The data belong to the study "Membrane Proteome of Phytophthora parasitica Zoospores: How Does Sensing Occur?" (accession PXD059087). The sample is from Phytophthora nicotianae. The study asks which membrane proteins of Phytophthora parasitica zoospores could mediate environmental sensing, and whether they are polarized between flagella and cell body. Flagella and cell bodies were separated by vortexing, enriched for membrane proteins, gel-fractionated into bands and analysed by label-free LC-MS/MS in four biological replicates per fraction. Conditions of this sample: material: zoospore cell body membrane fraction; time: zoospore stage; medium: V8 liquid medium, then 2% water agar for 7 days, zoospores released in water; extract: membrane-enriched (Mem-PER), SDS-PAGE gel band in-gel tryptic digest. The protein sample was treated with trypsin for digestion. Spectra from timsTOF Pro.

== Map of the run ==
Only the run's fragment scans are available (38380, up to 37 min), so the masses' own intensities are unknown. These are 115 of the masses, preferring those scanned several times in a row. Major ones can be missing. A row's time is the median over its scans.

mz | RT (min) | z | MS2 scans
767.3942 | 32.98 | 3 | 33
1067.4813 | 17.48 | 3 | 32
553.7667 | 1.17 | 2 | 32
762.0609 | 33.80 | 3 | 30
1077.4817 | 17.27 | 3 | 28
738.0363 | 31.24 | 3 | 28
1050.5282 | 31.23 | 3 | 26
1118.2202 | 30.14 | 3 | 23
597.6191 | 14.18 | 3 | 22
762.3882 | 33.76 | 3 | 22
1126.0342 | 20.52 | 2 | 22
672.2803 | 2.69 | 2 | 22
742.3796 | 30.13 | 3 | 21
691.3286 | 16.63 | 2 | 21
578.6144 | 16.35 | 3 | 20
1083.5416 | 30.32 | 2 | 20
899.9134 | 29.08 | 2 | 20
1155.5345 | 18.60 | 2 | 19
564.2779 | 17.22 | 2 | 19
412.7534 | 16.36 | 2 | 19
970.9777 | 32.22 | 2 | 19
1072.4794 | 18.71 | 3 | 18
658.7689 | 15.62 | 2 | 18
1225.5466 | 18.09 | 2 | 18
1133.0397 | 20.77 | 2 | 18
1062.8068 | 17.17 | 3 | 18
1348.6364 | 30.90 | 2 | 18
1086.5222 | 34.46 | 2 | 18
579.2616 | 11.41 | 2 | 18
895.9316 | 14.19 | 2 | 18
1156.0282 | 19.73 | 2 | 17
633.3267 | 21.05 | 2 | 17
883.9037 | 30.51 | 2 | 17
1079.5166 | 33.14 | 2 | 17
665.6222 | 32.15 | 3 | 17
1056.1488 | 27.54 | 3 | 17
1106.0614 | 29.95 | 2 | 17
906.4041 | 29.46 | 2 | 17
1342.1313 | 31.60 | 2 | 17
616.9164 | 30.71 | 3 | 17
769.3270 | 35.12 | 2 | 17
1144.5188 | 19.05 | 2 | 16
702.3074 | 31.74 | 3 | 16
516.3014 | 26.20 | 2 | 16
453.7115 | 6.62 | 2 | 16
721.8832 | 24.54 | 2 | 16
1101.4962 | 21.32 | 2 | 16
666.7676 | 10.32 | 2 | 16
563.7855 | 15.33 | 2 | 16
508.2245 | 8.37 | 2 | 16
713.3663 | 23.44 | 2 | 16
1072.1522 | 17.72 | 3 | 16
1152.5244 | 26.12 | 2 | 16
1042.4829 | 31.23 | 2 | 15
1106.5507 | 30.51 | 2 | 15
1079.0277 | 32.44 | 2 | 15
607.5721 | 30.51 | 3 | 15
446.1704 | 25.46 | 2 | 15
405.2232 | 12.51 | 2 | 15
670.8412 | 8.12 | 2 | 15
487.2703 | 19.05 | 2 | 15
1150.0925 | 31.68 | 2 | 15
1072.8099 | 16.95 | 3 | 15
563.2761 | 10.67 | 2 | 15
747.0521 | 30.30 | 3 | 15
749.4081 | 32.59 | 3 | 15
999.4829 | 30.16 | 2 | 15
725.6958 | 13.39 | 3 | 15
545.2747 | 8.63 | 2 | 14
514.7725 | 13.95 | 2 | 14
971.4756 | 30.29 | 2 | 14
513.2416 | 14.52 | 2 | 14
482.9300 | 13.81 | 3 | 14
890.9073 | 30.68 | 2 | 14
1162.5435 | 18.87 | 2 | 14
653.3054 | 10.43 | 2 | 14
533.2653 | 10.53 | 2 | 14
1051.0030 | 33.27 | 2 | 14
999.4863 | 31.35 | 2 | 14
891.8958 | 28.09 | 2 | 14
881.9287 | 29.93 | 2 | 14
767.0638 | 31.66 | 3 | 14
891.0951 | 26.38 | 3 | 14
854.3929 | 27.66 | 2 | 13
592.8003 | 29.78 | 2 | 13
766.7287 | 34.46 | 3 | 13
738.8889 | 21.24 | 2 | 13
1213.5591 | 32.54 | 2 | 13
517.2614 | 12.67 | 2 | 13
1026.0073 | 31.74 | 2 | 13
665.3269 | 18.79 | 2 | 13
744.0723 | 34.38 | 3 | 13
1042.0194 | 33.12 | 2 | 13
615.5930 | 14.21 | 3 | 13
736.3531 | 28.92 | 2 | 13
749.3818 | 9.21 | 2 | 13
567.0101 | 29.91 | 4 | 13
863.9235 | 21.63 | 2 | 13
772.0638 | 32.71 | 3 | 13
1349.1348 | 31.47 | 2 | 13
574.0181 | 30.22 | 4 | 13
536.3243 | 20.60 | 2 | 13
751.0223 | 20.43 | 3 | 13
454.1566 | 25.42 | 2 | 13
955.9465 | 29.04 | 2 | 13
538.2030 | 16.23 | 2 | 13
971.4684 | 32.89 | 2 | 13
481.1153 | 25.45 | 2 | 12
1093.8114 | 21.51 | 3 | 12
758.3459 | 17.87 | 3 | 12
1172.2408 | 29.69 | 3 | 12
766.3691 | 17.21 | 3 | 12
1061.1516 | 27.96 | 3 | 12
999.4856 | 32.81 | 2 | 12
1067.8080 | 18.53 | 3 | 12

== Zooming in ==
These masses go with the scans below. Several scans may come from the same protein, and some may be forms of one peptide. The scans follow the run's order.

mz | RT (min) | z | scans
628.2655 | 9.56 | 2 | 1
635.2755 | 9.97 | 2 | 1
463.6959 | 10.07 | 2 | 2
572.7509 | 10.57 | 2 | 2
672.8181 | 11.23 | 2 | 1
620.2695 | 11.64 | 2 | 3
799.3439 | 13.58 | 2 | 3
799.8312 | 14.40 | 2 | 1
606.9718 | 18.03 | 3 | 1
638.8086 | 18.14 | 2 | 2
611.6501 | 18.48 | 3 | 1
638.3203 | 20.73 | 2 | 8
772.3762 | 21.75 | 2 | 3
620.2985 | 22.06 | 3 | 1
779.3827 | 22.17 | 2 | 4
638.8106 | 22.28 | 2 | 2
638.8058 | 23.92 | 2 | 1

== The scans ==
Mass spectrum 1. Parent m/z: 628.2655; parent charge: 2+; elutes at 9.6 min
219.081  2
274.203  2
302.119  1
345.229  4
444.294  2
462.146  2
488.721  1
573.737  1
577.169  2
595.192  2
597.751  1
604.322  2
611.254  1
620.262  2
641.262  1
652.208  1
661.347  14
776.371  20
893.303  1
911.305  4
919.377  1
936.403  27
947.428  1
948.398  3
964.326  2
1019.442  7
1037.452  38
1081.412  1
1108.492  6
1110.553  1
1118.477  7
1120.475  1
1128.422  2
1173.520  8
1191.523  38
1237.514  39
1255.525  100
Call: M[Oxidation]ATC[Carbamidomethyl]DGC[Carbamidomethyl]VAVR (prob. 99%)
Protein: Uncharacterized protein (AM587_10004091, A0A0W8DUP0)
Peaks accounted for:
| m/z | ion |
|---|---|
| 219.081 | b2 |
| 302.119 | b3-H2O |
| 345.229 | y3 |
| 444.294 | y4 |
| 462.146 | b4-H2O |
| 577.169 | b5-H2O |
| 595.192 | b5 |
| 604.322 | y5 |
| 652.208 | b6 |
| 661.347 | y6 |
| 776.371 | y7 |
| 893.303 | b8-H2O |
| 911.305 | b8 |
| 919.377 | y8-NH3 |
| 936.403 | y8 |
| 964.326 | b9-H2O |
| 1019.442 | y9-H2O |
| 1037.452 | y9 |
| 1081.412 | b10 |
| 1108.492 | y10 |
| 1255.525 | parent |

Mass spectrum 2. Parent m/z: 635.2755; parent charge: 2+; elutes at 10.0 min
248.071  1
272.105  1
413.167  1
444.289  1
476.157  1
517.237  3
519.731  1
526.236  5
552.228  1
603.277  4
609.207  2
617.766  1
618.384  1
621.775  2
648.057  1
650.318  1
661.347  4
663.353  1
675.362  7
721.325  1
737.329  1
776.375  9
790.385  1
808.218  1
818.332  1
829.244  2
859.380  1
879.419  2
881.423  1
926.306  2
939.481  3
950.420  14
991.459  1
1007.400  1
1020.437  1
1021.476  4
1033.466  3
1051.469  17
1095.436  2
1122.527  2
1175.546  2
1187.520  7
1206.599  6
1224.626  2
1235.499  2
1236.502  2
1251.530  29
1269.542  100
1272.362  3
Against scan 1, the neutral mass is about 14.02 Da heavier. Recurring here: that scan's y4, y6 and y7. Shifted by that mass: scan 1's b5 to 609.207, b10 to 1095.436, y8 to 950.420, y9 to 1051.469.
Call: M[Oxidation]ATC[Propionamide]DGC[Carbamidomethyl]VAVR (prob. 90%)
Protein: Uncharacterized protein (AM587_10004091, A0A0W8DUP0)
Peaks accounted for:
| m/z | ion |
|---|---|
| 444.289 | y4 |
| 476.157 | b4-H2O |
| 517.237 | y9-H2O^2 |
| 526.236 | y9^2 |
| 603.277 | parent-CH4SO^2 |
| 609.207 | b5 |
| 661.347 | y6 |
| 776.375 | y7 |
| 950.420 | y8 |
| 1033.466 | y9-H2O |
| 1051.469 | y9 |
| 1095.436 | b10 |
| 1269.542 | parent |

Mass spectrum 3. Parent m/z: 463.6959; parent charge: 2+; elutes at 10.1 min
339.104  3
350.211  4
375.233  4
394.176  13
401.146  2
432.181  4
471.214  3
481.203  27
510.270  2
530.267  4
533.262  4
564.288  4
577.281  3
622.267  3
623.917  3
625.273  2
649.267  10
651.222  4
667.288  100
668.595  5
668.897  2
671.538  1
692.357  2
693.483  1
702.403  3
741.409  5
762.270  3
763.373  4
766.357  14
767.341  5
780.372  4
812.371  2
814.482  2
Call: C[Carbamidomethyl]VWSC[Carbamidomethyl]SK (prob. 98%)
Protein: Uncharacterized protein (AM587_10004091, A0A0W8DUP0)
Peaks accounted for:
| m/z | ion |
|---|---|
| 394.176 | y3 |
| 481.203 | y4 |
| 649.267 | y5-H2O |
| 667.288 | y5 |
| 762.270 | b6-H2O |
| 766.357 | y6 |

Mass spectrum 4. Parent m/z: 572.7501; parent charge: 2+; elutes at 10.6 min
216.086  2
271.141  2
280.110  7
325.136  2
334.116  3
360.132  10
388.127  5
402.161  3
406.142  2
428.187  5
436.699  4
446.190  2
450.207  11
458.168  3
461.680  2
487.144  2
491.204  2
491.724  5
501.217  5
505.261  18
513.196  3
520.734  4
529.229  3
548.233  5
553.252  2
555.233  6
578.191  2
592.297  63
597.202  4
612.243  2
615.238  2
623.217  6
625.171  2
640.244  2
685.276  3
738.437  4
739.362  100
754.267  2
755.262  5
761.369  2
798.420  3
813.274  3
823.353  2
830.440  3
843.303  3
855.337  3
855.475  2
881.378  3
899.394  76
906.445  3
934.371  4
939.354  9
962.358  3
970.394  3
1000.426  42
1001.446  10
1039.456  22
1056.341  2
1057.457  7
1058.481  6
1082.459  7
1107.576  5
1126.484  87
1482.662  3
Call: SGTC[Carbamidomethyl]FSSDGVK (prob. 99%)
Protein: Uncharacterized protein (AM587_10004091, A0A0W8DUP0)
Peaks accounted for:
| m/z | ion |
|---|---|
| 388.127 | b4-H2O |
| 406.142 | b4 |
| 450.207 | y8^2 |
| 491.724 | y9-H2O^2 |
| 505.261 | y5 |
| 529.229 | y10^2 |
| 592.297 | y6 |
| 612.243 | a6 |
| 640.244 | b6 |
| 739.362 | y7 |
| 881.378 | y8-H2O |
| 899.394 | y8 |
| 1000.426 | y9 |
| 1039.456 | y10-H2O |
| 1057.457 | y10 |

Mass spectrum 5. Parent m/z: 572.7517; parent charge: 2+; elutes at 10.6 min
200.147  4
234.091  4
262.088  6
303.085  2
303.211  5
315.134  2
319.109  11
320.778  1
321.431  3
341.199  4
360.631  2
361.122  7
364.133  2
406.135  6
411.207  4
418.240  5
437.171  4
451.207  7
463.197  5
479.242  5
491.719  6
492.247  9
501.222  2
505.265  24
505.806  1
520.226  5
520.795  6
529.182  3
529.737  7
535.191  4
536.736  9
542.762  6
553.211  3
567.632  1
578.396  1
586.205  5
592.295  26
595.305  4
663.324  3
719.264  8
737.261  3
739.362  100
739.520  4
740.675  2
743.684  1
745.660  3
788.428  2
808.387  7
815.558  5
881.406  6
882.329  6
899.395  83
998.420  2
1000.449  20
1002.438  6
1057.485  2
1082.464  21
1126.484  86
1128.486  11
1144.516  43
Same precursor as scan 4 and at about the same time. Recurring here: that scan's b4, y5, y6, y7, y8 and y9.
Call: SGTC[Carbamidomethyl]FSSDGVK (prob. 99%)
Protein: Uncharacterized protein (AM587_10004091, A0A0W8DUP0)
Peaks accounted for:
| m/z | ion |
|---|---|
| 234.091 | TC[Carbamidomethyl]-CO internal |
| 262.088 | TC[Carbamidomethyl] internal |
| 319.109 | GTC[Carbamidomethyl] internal |
| 406.135 | b4 |
| 437.171 | FSSD internal |
| 491.719 | y9-H2O^2 |
| 505.265 | y5 |
| 520.226 | y10-H2O^2 |
| 535.191 | b5-H2O |
| 553.211 | b5 |
| 592.295 | y6 |
| 739.362 | y7 |
| 899.395 | y8 |
| 1000.449 | y9 |

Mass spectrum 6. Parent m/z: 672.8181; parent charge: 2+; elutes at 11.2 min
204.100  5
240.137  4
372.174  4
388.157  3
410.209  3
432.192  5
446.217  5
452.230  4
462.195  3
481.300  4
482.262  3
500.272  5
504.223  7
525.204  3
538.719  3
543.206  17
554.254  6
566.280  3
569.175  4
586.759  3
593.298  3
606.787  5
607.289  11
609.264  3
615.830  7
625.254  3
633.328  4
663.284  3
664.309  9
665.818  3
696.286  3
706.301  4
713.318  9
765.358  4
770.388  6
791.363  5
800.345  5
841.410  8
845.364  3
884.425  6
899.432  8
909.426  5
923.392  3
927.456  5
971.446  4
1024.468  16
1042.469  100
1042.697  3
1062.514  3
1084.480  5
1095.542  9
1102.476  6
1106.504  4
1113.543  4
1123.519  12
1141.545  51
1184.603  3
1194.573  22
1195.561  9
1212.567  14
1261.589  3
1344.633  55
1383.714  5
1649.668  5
Call: ELEKPDNTDVAN (prob. 99%)
Protein: Uncharacterized protein (AM587_10004091, A0A0W8DUP0)
Peaks accounted for:
| m/z | ion |
|---|---|
| 204.100 | y2 |
| 372.174 | b3 |
| 482.262 | b4-H2O |
| 500.272 | b4 |
| 543.206 | PDNTD internal |
| 606.787 | b11^2 |
| 664.309 | parent-NH3^2 |
| 845.364 | y8 |
| 909.426 | b8-H2O |
| 927.456 | b8 |
| 1024.468 | b9-H2O |
| 1042.469 | b9 |
| 1084.480 | y10-H2O |
| 1113.543 | a10 |
| 1123.519 | b10-H2O |
| 1141.545 | b10 |
| 1194.573 | b11-H2O |
| 1195.561 | b11-NH3 |
| 1212.567 | b11 |
| 1344.633 | parent |

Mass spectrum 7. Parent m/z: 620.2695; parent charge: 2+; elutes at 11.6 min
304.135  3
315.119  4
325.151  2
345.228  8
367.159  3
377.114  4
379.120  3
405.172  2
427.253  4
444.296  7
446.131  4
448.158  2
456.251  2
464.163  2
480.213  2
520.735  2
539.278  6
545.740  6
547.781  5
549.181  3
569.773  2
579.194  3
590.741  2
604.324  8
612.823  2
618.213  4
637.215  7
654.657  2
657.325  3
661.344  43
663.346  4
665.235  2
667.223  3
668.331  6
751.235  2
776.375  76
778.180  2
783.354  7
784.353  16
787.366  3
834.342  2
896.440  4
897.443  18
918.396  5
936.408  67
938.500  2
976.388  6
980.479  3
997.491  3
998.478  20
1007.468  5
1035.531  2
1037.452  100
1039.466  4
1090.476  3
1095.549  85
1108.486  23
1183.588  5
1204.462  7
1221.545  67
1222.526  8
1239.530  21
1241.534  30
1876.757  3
Compared with scan 1, this peptide measures about 15.99 Da lighter. Recurring here: that scan's y3, y4, y5, y6, y7, y8, y9 and y10. Moved by the same mass: that scan's b5 to 579.194.
Call: MATC[Carbamidomethyl]DGC[Carbamidomethyl]VAVR (prob. 99%)
Protein: Uncharacterized protein (AM587_10004091, A0A0W8DUP0)
Peaks accounted for:
| m/z | ion |
|---|---|
| 304.135 | b3 |
| 345.228 | y3 |
| 377.114 | TC[Carbamidomethyl]D internal |
| 444.296 | y4 |
| 464.163 | b4 |
| 545.740 | y10-H2O^2 |
| 579.194 | b5 |
| 604.324 | y5 |
| 618.213 | b6-H2O |
| 661.344 | y6 |
| 776.375 | y7 |
| 918.396 | y8-H2O |
| 936.408 | y8 |
| 1037.452 | y9 |
| 1090.476 | y10-H2O |
| 1108.486 | y10 |
| 1239.530 | parent |
Probable second peptide in the scan: GSPTIDQTYEK/2 at m/z 619.80, with y5 668.331, y6 783.354, y7 896.440, y8 997.491

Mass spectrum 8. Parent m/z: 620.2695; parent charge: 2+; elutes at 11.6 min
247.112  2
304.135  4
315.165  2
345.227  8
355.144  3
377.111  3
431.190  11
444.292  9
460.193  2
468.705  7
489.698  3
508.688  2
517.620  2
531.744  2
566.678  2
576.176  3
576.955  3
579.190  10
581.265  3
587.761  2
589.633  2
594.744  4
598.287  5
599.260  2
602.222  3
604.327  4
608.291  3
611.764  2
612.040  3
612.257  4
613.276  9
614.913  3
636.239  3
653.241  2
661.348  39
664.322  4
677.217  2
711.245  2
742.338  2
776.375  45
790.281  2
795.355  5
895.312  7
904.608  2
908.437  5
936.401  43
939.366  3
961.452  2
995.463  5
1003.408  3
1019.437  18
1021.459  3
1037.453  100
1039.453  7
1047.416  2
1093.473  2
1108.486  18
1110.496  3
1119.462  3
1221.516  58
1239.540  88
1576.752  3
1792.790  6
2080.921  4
The same precursor as scan 7 and at about the same time. The peaks in common include scan 7's y3, y4, y5, y6, y7, y8, y9 and y10.
Call: MATC[Carbamidomethyl]DGC[Carbamidomethyl]VAVR (prob. 99%)
Protein: Uncharacterized protein (AM587_10004091, A0A0W8DUP0)
Peaks accounted for:
| m/z | ion |
|---|---|
| 304.135 | b3 |
| 345.227 | y3 |
| 377.111 | TC[Carbamidomethyl]D internal |
| 444.292 | y4 |
| 460.193 | y8-NH3^2 |
| 468.705 | y8^2 |
| 579.190 | b5 |
| 604.327 | y5 |
| 611.764 | parent-NH3^2 |
| 661.348 | y6 |
| 776.375 | y7 |
| 895.312 | b8 |
| 936.401 | y8 |
| 1019.437 | y9-H2O |
| 1037.453 | y9 |
| 1047.416 | b10-H2O |
| 1108.486 | y10 |

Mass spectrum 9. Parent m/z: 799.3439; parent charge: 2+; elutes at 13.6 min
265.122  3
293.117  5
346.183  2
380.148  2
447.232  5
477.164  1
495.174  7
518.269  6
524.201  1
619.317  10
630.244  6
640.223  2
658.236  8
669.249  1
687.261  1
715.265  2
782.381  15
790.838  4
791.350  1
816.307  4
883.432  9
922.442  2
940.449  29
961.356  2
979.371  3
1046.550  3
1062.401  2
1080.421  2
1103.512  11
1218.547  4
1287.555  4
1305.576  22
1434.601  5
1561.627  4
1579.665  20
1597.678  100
Call: YESDYGTYTATGNR (prob. 99%)
Protein: Uncharacterized protein (AM587_10004091, A0A0W8DUP0)
Peaks accounted for:
| m/z | ion |
|---|---|
| 265.122 | a2 |
| 293.117 | b2 |
| 346.183 | y3 |
| 380.148 | b3 |
| 447.232 | y4 |
| 477.164 | b4-H2O |
| 495.174 | b4 |
| 518.269 | y5 |
| 619.317 | y6 |
| 630.244 | a5 |
| 640.223 | b5-H2O |
| 658.236 | b5 |
| 687.261 | a6 |
| 715.265 | b6 |
| 782.381 | y7 |
| 790.838 | parent-NH3^2 |
| 816.307 | b7 |
| 883.432 | y8 |
| 922.442 | y9-H2O |
| 940.449 | y9 |
| 961.356 | b8-H2O |
| 979.371 | b8 |
| 1062.401 | b9-H2O |
| 1080.421 | b9 |
| 1103.512 | y10 |
| 1218.547 | y11 |
| 1287.555 | y12-H2O |
| 1305.576 | y12 |
| 1434.601 | y13 |
| 1597.678 | parent |

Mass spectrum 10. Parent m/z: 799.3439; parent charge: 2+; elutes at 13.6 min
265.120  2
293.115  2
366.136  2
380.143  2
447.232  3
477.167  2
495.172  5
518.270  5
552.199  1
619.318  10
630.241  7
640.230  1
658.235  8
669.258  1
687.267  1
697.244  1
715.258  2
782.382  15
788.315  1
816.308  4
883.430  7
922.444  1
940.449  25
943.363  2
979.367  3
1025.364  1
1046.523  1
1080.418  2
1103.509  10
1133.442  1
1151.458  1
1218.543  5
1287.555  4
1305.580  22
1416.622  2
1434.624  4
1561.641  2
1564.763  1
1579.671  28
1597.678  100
The same precursor as scan 9 and at about the same time. The peaks in common include scan 9's y6, y7, y8, y9, y10, y11, y12 and y13.
Call: YESDYGTYTATGNR (prob. 99%)
Protein: Uncharacterized protein (AM587_10004091, A0A0W8DUP0)
Peaks accounted for:
| m/z | ion |
|---|---|
| 265.120 | a2 |
| 293.115 | b2 |
| 380.143 | b3 |
| 447.232 | y4 |
| 477.167 | b4-H2O |
| 495.172 | b4 |
| 518.270 | y5 |
| 619.318 | y6 |
| 630.241 | a5 |
| 640.230 | b5-H2O |
| 658.235 | b5 |
| 687.267 | a6 |
| 697.244 | b6-H2O |
| 715.258 | b6 |
| 782.382 | y7 |
| 788.315 | a7 |
| 816.308 | b7 |
| 883.430 | y8 |
| 922.444 | y9-H2O |
| 940.449 | y9 |
| 979.367 | b8 |
| 1080.418 | b9 |
| 1103.509 | y10 |
| 1133.442 | b10-H2O |
| 1151.458 | b10 |
| 1218.543 | y11 |
| 1287.555 | y12-H2O |
| 1305.580 | y12 |
| 1416.622 | y13-H2O |
| 1434.624 | y13 |
| 1597.678 | parent |

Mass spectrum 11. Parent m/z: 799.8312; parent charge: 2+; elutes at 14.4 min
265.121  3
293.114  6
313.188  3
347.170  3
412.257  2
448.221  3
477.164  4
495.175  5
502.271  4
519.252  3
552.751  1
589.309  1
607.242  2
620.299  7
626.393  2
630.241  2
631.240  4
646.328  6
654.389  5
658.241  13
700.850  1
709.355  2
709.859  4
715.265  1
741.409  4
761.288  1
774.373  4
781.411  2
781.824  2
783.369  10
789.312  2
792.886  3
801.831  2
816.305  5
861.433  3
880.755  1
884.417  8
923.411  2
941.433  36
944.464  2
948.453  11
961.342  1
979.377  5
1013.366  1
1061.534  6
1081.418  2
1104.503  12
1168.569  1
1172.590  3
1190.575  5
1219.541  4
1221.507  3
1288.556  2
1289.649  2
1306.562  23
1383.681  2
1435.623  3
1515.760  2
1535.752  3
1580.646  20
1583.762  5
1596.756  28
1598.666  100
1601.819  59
Compared with scan 9, this peptide measures about 0.97 Da heavier. Shared peaks include scan 9's b2, b4, b5, b6, b7 and b8. Moved by the same mass: scan 9's y5 to 519.252, y6 to 620.299, y7 to 783.369, y8 to 884.417, y9 to 941.433.
Call: YESDYGTYTATGN[Deamidated]R (prob. 95%)
Protein: Uncharacterized protein (AM587_10004091, A0A0W8DUP0)
Peaks accounted for:
| m/z | ion |
|---|---|
| 265.121 | a2 |
| 293.114 | b2 |
| 347.170 | y3 |
| 448.221 | y4 |
| 477.164 | b4-H2O |
| 495.175 | b4 |
| 519.252 | y5 |
| 552.751 | y10^2 |
| 620.299 | y6 |
| 630.241 | a5 |
| 658.241 | b5 |
| 715.265 | b6 |
| 783.369 | y7 |
| 816.305 | b7 |
| 884.417 | y8 |
| 923.411 | y9-H2O |
| 941.433 | y9 |
| 961.342 | b8-H2O |
| 979.377 | b8 |
| 1104.503 | y10 |
| 1219.541 | y11 |
| 1288.556 | y12-H2O |
| 1306.562 | y12 |
| 1435.623 | y13 |
| 1598.666 | parent |

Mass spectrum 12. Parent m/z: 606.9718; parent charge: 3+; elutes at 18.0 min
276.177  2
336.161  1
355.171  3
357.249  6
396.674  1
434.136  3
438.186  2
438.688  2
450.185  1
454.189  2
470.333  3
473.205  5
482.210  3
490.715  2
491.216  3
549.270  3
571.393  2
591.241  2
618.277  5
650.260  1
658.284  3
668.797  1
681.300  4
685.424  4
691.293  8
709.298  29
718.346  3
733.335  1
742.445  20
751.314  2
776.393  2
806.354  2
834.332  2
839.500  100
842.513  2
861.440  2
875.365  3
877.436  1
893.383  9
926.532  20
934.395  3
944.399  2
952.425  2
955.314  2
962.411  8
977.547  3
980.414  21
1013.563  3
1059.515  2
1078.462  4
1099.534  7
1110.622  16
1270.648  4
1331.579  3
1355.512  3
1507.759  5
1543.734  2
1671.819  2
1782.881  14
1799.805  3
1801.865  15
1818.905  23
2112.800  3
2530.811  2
Call: FKDGTC[Carbamidomethyl]PSSPGNTLPLK (prob. 99%)
Protein: Uncharacterized protein (AM587_10004091, A0A0W8DUP0)
Peaks accounted for:
| m/z | ion |
|---|---|
| 357.249 | y3 |
| 434.136 | DGTC[Carbamidomethyl] internal |
| 438.186 | b8-H2O^2 |
| 438.688 | b8-NH3^2 |
| 470.333 | y4 |
| 490.715 | b9^2 |
| 549.270 | b5 |
| 681.300 | a6 |
| 685.424 | y6 |
| 691.293 | b6-H2O |
| 709.298 | b6 |
| 742.445 | y7 |
| 806.354 | b7 |
| 839.500 | y8 |
| 875.365 | b8-H2O |
| 893.383 | b8 |
| 926.532 | y9 |
| 952.425 | a9 |
| 962.411 | b9-H2O |
| 980.414 | b9 |
| 1013.563 | y10 |
| 1110.622 | y11 |
| 1270.648 | y12 |
| 1331.579 | b13-H2O |
| 1543.734 | y15 |
| 1671.819 | y16 |
| 1818.905 | parent |

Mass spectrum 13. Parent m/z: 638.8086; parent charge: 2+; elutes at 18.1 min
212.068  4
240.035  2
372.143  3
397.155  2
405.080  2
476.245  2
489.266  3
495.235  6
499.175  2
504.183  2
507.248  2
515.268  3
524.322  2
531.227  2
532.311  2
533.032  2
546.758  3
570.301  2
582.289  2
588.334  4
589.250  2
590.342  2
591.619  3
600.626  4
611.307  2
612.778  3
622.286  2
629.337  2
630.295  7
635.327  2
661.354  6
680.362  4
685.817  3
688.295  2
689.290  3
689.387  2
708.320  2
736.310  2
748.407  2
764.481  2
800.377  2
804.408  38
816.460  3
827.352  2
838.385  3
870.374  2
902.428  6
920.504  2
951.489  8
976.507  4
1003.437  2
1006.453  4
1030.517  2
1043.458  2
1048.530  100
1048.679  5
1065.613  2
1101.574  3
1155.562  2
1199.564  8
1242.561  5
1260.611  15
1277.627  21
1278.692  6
Call: NNPFN[Deamidated]TVENVK (prob. 99%)
Protein: Uncharacterized protein (AM587_10004091, A0A0W8DUP0)
Peaks accounted for:
| m/z | ion |
|---|---|
| 212.068 | b2-NH3 |
| 476.245 | y8^2 |
| 489.266 | y4 |
| 588.334 | y5 |
| 630.295 | parent-NH3^2 |
| 689.290 | b6 |
| 689.387 | y6 |
| 804.408 | y7 |
| 951.489 | y8 |
| 1030.517 | y9-H2O |
| 1048.530 | y9 |

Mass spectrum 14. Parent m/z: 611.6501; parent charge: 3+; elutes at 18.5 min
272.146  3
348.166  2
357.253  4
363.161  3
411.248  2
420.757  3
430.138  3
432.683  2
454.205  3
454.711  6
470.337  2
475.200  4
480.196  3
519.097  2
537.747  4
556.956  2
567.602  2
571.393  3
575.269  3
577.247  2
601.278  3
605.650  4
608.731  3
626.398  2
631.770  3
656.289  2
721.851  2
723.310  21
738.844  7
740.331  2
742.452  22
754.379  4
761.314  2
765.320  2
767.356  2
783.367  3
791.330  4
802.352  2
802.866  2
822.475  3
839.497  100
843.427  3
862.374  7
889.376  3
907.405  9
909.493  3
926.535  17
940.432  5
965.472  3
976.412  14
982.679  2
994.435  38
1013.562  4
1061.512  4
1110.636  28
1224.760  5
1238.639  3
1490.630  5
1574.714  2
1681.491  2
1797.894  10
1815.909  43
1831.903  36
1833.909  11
Call: FKD[Methyl]GTC[Carbamidomethyl]PSSPGNTLPLK (prob. 45%) / FK[Methyl]DGTC[Carbamidomethyl]PSSPGNTLPLK (prob. 45%)
Protein: Uncharacterized protein (AM587_10004091, A0A0W8DUP0)
Peaks accounted for (first sequence):
| m/z | ion |
|---|---|
| 357.253 | y3 |
| 411.248 | y8-H2O^2 |
| 454.205 | b8^2 |
| 470.337 | y4 |
| 605.650 | parent-H2O^3 |
| 631.770 | b12^2 |
| 723.310 | b6 |
| 738.844 | b14^2 |
| 742.452 | y7 |
| 802.352 | b7-H2O |
| 822.475 | y8-NH3 |
| 839.497 | y8 |
| 843.427 | y16^2 |
| 889.376 | b8-H2O |
| 907.405 | b8 |
| 909.493 | y9-NH3 |
| 926.535 | y9 |
| 976.412 | b9-H2O |
| 994.435 | b9 |
| 1013.562 | y10 |
| 1110.636 | y11 |

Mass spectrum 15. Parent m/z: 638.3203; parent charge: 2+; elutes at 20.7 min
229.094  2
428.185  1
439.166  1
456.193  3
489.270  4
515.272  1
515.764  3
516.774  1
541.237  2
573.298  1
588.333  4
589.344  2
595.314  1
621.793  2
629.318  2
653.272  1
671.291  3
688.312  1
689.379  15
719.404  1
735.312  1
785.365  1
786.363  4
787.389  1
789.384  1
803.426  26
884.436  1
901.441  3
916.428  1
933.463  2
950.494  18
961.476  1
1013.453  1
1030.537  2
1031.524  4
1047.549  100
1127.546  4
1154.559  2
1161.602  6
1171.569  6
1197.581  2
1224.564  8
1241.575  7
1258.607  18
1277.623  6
Compared with scan 13, the neutral mass is about 0.98 Da lighter. The peaks in common include that scan's y4, y5 and y6. Shifted by that mass: that scan's b6 to 688.312, y7 to 803.426, y8 to 950.494, y9 to 1047.549.
Call: NNPFNTVENVK (prob. 99%)
Protein: Uncharacterized protein (AM587_10004091, A0A0W8DUP0)
Peaks accounted for:
| m/z | ion |
|---|---|
| 229.094 | b2 |
| 456.193 | b4-NH3 |
| 489.270 | y4 |
| 515.272 | y9-H2O^2 |
| 515.764 | y9-NH3^2 |
| 588.333 | y5 |
| 629.318 | parent-H2O^2 |
| 671.291 | b6-NH3 |
| 688.312 | b6 |
| 689.379 | y6 |
| 787.389 | b7 |
| 803.426 | y7 |
| 916.428 | b8 |
| 933.463 | y8-NH3 |
| 950.494 | y8 |
| 1030.537 | y9-NH3 |
| 1047.549 | y9 |
| 1161.602 | y10 |

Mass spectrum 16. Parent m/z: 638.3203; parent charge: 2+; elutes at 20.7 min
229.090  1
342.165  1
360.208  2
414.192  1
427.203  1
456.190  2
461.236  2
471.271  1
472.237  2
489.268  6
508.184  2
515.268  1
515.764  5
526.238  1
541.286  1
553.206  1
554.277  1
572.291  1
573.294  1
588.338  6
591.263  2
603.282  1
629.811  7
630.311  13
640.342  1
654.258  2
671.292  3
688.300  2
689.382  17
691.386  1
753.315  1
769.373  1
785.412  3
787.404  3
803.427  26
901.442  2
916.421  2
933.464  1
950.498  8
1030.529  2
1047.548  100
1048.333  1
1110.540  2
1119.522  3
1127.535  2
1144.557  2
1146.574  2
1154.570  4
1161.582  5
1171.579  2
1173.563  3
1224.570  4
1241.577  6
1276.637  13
The same precursor as scan 15 and at about the same time. Shared peaks include that scan's b8, y4, y5, y6, y7, y8, y9 and y10.
Call: NNPFNTVENVK (prob. 99%)
Protein: Uncharacterized protein (AM587_10004091, A0A0W8DUP0)
Peaks accounted for:
| m/z | ion |
|---|---|
| 229.090 | b2 |
| 456.190 | b4-NH3 |
| 472.237 | y4-NH3 |
| 489.268 | y4 |
| 515.268 | y9-H2O^2 |
| 515.764 | y9-NH3^2 |
| 572.291 | y10-H2O^2 |
| 588.338 | y5 |
| 629.811 | parent-NH3^2 |
| 688.300 | b6 |
| 689.382 | y6 |
| 769.373 | b7-H2O |
| 785.412 | y7-H2O |
| 803.427 | y7 |
| 916.421 | b8 |
| 933.464 | y8-NH3 |
| 950.498 | y8 |
| 1030.529 | y9-NH3 |
| 1047.548 | y9 |
| 1144.557 | y10-NH3 |
| 1161.582 | y10 |

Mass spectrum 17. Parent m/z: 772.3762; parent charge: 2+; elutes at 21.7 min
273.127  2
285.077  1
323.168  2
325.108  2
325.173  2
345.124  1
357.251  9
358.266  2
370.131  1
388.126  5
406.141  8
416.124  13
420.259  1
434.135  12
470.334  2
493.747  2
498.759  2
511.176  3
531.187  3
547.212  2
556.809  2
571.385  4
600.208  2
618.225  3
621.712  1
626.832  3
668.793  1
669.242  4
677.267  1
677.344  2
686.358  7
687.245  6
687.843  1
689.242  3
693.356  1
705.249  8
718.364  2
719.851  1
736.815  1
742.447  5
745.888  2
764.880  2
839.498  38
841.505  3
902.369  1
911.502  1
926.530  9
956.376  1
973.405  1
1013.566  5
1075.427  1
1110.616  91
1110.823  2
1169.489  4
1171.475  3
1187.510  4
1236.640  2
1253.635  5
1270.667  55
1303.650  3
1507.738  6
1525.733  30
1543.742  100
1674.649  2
Compared with scan 12, the neutral mass is about 275.16 Da lighter. Shared peaks include that scan's y3, y4, y7, y8, y9, y10, y11 and y12. Moved by the same mass: that scan's b6 to 434.135 (b4 here), b7 to 531.187 (b5 here), b8 to 618.225 (b6 here), b9 to 705.249 (b7 here).
Call: DGTC[Carbamidomethyl]PSSPGNTLPLK (prob. 99%)
Protein: Uncharacterized protein (AM587_10004091, A0A0W8DUP0)
Peaks accounted for:
| m/z | ion |
|---|---|
| 345.124 | C[Carbamidomethyl]PS internal |
| 357.251 | y3 |
| 406.141 | a4 |
| 416.124 | b4-H2O |
| 420.259 | y8^2 |
| 434.135 | b4 |
| 470.334 | y4 |
| 531.187 | b5 |
| 571.385 | y5 |
| 600.208 | b6-H2O |
| 618.225 | b6 |
| 626.832 | y12-H2O^2 |
| 677.344 | y13-H2O^2 |
| 686.358 | y13^2 |
| 687.245 | b7-H2O |
| 705.249 | b7 |
| 742.447 | y7 |
| 839.498 | y8 |
| 926.530 | y9 |
| 1013.566 | y10 |
| 1110.616 | y11 |
| 1169.489 | b12-H2O |
| 1187.510 | b12 |
| 1253.635 | y12-NH3 |
| 1270.667 | y12 |
| 1543.742 | parent |

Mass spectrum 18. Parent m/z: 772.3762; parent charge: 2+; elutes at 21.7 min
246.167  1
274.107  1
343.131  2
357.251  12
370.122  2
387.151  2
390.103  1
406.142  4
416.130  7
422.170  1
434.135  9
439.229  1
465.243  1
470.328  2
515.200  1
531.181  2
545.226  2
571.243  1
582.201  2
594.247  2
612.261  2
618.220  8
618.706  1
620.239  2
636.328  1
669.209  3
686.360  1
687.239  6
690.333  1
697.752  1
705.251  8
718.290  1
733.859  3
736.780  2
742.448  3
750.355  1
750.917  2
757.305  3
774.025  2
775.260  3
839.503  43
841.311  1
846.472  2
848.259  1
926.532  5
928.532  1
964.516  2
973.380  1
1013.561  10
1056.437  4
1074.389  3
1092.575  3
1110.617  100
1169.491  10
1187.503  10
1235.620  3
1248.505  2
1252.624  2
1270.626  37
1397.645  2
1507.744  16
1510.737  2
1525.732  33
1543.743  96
Same precursor as scan 17 and at about the same time. Shared peaks include that scan's y3, y4, y7, y8, y9, y10, y11 and y13^2.
Call: DGTC[Carbamidomethyl]PSSPGNTLPLK (prob. 99%)
Protein: Uncharacterized protein (AM587_10004091, A0A0W8DUP0)
Peaks accounted for:
| m/z | ion |
|---|---|
| 274.107 | b3 |
| 357.251 | y3 |
| 406.142 | a4 |
| 416.130 | b4-H2O |
| 434.135 | b4 |
| 470.328 | y4 |
| 531.181 | b5 |
| 618.220 | b6 |
| 686.360 | y13^2 |
| 687.239 | b7-H2O |
| 705.251 | b7 |
| 742.448 | y7 |
| 839.503 | y8 |
| 841.311 | b9-H2O |
| 926.532 | y9 |
| 973.380 | b10 |
| 1013.561 | y10 |
| 1110.617 | y11 |
| 1169.491 | b12-H2O |
| 1187.503 | b12 |
| 1252.624 | y12-H2O |
| 1270.626 | y12 |
| 1397.645 | b14 |
| 1543.743 | parent |

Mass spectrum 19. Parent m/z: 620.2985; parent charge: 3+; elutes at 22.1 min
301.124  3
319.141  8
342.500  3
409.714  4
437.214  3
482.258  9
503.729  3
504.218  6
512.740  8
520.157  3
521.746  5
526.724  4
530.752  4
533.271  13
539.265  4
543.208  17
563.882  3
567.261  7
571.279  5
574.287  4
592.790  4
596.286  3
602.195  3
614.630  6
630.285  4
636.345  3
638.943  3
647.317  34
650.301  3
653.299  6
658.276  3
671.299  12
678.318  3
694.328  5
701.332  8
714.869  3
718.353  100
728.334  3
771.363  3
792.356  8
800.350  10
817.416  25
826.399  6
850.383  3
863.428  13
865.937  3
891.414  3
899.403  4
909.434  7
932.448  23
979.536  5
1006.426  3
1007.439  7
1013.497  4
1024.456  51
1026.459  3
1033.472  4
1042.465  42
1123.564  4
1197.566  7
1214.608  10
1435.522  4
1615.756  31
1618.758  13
Call: ELEKPDNTDVANTIHY (prob. 90%)
Protein: Uncharacterized protein (AM587_10004091, A0A0W8DUP0)
Peaks accounted for:
| m/z | ion |
|---|---|
| 319.141 | y2 |
| 482.258 | b4-H2O |
| 512.740 | b9-H2O^2 |
| 521.746 | b9^2 |
| 533.271 | y4 |
| 543.208 | PDNTD internal |
| 571.279 | b10^2 |
| 614.630 | parent-NH3^3 |
| 630.285 | y5-NH3 |
| 647.317 | y5 |
| 671.299 | y12-H2O^2 |
| 694.328 | b6-H2O |
| 701.332 | y6-NH3 |
| 718.353 | y6 |
| 817.416 | y7 |
| 826.399 | b7 |
| 909.434 | b8-H2O |
| 932.448 | y8 |
| 1024.456 | b9-H2O |
| 1042.465 | b9 |

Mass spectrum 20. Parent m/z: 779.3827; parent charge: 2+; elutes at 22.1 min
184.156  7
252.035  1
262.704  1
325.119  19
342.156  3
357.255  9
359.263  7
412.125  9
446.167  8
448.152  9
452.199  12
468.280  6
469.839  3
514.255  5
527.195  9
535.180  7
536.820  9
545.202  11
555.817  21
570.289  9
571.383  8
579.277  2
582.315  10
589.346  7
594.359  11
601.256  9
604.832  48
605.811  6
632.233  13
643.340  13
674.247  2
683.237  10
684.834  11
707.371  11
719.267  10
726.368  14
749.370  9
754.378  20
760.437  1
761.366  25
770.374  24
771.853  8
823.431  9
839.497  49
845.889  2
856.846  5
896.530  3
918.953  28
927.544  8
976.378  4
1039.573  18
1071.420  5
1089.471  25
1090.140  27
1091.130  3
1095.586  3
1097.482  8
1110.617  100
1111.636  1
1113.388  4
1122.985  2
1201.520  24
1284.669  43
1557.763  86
Relative to scan 17, this peptide measures about 14.01 Da heavier. The peaks in common include that scan's y3, y5, y8 and y11. Shifted by that mass: scan 17's b4 to 448.152, b5 to 545.202, b6 to 632.233, b7 to 719.267, b12 to 1201.520.
Call: DGTC[Propionamide]PSSPGNTLPLK (prob. 90%)
Protein: Uncharacterized protein (AM587_10004091, A0A0W8DUP0)
Peaks accounted for:
| m/z | ion |
|---|---|
| 357.255 | y3 |
| 448.152 | b4 |
| 527.195 | b5-H2O |
| 545.202 | b5 |
| 555.817 | y11^2 |
| 571.383 | y5 |
| 632.233 | b6 |
| 684.834 | y13-NH3^2 |
| 719.267 | b7 |
| 770.374 | parent-H2O^2 |
| 839.497 | y8 |
| 1071.420 | b11-NH3 |
| 1110.617 | y11 |
| 1201.520 | b12 |
| 1284.669 | y12 |
| 1557.763 | parent |

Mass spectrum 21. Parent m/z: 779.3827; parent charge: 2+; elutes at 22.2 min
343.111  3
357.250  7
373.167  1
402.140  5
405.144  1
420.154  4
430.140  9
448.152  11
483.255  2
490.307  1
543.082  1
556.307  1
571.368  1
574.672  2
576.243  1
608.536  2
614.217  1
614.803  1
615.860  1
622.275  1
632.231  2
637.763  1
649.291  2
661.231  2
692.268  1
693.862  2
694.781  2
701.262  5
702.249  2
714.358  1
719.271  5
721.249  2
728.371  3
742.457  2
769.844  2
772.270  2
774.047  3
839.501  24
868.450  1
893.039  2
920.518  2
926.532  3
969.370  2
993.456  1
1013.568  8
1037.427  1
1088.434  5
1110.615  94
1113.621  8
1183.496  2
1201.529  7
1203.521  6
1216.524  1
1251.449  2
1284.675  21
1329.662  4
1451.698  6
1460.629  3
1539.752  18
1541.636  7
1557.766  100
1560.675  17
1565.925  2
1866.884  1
Same precursor as scan 20 and at about the same time. Shared peaks include scan 20's b4, b6, b7, b12, y3, y8, y11 and y12.
Call: DGTC[Propionamide]PSSPGNTLPLK (prob. 90%)
Protein: Uncharacterized protein (AM587_10004091, A0A0W8DUP0)
Peaks accounted for:
| m/z | ion |
|---|---|
| 357.250 | y3 |
| 420.154 | a4 |
| 430.140 | b4-H2O |
| 448.152 | b4 |
| 483.255 | PGNTL internal |
| 614.217 | b6-H2O |
| 632.231 | b6 |
| 701.262 | b7-H2O |
| 719.271 | b7 |
| 742.457 | y7 |
| 839.501 | y8 |
| 926.532 | y9 |
| 969.370 | b10-H2O |
| 1013.568 | y10 |
| 1088.434 | b11 |
| 1110.615 | y11 |
| 1183.496 | b12-H2O |
| 1201.529 | b12 |
| 1284.675 | y12 |
| 1557.766 | parent |

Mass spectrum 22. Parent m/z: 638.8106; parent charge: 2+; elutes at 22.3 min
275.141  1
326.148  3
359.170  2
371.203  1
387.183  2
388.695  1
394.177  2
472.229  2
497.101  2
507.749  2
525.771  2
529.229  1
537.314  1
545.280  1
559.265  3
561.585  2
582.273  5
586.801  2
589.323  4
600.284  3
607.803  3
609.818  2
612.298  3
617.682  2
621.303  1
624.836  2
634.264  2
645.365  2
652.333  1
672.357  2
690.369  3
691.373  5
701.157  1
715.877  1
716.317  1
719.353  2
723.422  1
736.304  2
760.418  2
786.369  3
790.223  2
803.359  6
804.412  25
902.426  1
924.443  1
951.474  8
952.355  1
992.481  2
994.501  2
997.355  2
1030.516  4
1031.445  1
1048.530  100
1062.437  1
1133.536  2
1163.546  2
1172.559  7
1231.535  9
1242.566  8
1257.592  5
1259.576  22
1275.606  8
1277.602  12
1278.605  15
Same precursor as scan 13, but 4 min later. A modification may sit on another residue here, which would move the fragments between the two sites. Shared peaks include that scan's y7, y8 and y9.
Call: NNPFNTVEN[Deamidated]VK (prob. 95%)
Protein: Uncharacterized protein (AM587_10004091, A0A0W8DUP0)
Peaks accounted for:
| m/z | ion |
|---|---|
| 326.148 | b3 |
| 359.170 | NPF internal |
| 589.323 | y5 |
| 672.357 | y6-H2O |
| 690.369 | y6 |
| 804.412 | y7 |
| 951.474 | y8 |
| 1030.516 | y9-H2O |
| 1031.445 | b9 |
| 1048.530 | y9 |

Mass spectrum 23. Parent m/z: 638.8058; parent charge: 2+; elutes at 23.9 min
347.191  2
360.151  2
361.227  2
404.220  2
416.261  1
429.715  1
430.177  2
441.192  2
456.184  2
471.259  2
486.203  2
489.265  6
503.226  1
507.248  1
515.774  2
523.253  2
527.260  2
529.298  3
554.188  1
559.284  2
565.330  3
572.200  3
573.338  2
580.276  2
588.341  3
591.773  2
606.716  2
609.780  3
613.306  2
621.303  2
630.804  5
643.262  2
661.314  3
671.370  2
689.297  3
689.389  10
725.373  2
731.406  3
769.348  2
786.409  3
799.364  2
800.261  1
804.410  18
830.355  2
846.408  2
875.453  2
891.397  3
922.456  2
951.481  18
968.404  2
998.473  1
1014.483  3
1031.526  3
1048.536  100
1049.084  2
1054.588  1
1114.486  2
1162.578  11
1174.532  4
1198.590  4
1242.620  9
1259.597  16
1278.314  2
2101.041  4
Same precursor as scan 13, but 6 min later. Shared peaks include scan 13's b6, y4, y5, y6, y7, y8 and y9.
Call: NNPFN[Deamidated]TVENVK (prob. 90%)
Protein: Uncharacterized protein (AM587_10004091, A0A0W8DUP0)
Peaks accounted for:
| m/z | ion |
|---|---|
| 456.184 | b4-NH3 |
| 471.259 | y4-H2O |
| 489.265 | y4 |
| 515.774 | y9-H2O^2 |
| 588.341 | y5 |
| 671.370 | y6-H2O |
| 689.297 | b6 |
| 689.389 | y6 |
| 786.409 | y7-H2O |
| 804.410 | y7 |
| 951.481 | y8 |
| 1048.536 | y9 |
| 1162.578 | y10 |

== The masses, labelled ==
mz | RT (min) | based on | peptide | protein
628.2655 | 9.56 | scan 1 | M[Oxidation]ATC[Carbamidomethyl]DGC[Carbamidomethyl]VAVR | Uncharacterized protein (A0A0W8DUP0)
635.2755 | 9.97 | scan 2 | M[Oxidation]ATC[Propionamide]DGC[Carbamidomethyl]VAVR | Uncharacterized protein (A0A0W8DUP0)
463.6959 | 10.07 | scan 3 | C[Carbamidomethyl]VWSC[Carbamidomethyl]SK | Uncharacterized protein (A0A0W8DUP0)
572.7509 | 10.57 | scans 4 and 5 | SGTC[Carbamidomethyl]FSSDGVK | Uncharacterized protein (A0A0W8DUP0)
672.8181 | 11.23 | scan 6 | ELEKPDNTDVAN | Uncharacterized protein (A0A0W8DUP0)
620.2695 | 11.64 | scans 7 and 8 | MATC[Carbamidomethyl]DGC[Carbamidomethyl]VAVR | Uncharacterized protein (A0A0W8DUP0)
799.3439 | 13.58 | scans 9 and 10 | YESDYGTYTATGNR | Uncharacterized protein (A0A0W8DUP0)
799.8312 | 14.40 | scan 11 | YESDYGTYTATGN[Deamidated]R | Uncharacterized protein (A0A0W8DUP0)
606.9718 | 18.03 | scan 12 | FKDGTC[Carbamidomethyl]PSSPGNTLPLK | Uncharacterized protein (A0A0W8DUP0)
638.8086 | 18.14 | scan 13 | NNPFN[Deamidated]TVENVK | Uncharacterized protein (A0A0W8DUP0)
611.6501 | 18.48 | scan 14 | FKD[Methyl]GTC[Carbamidomethyl]PSSPGNTLPLK (site uncertain) | Uncharacterized protein (A0A0W8DUP0)
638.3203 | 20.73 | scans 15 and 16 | NNPFNTVENVK | Uncharacterized protein (A0A0W8DUP0)
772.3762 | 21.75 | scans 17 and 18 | DGTC[Carbamidomethyl]PSSPGNTLPLK | Uncharacterized protein (A0A0W8DUP0)
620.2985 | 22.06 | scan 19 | ELEKPDNTDVANTIHY | Uncharacterized protein (A0A0W8DUP0)
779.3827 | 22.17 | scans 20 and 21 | DGTC[Propionamide]PSSPGNTLPLK | Uncharacterized protein (A0A0W8DUP0)
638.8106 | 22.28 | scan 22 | NNPFNTVEN[Deamidated]VK | Uncharacterized protein (A0A0W8DUP0)
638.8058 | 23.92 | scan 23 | NNPFN[Deamidated]TVENVK | Uncharacterized protein (A0A0W8DUP0)

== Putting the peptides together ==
- Scans 1, 2, 3, 4, 5, 6, 7, 8, 9, 10, 11, 12, 13, 14, 15, 16, 17, 18, 19, 20, 21, 22 and 23: 9 peptides of Uncharacterized protein (AM587_10004091, A0A0W8DUP0). These scans cover residues 175-185, 192-208, 218-231, 260-270, 278-288, 302-308 and 374-389 of its 750 residues.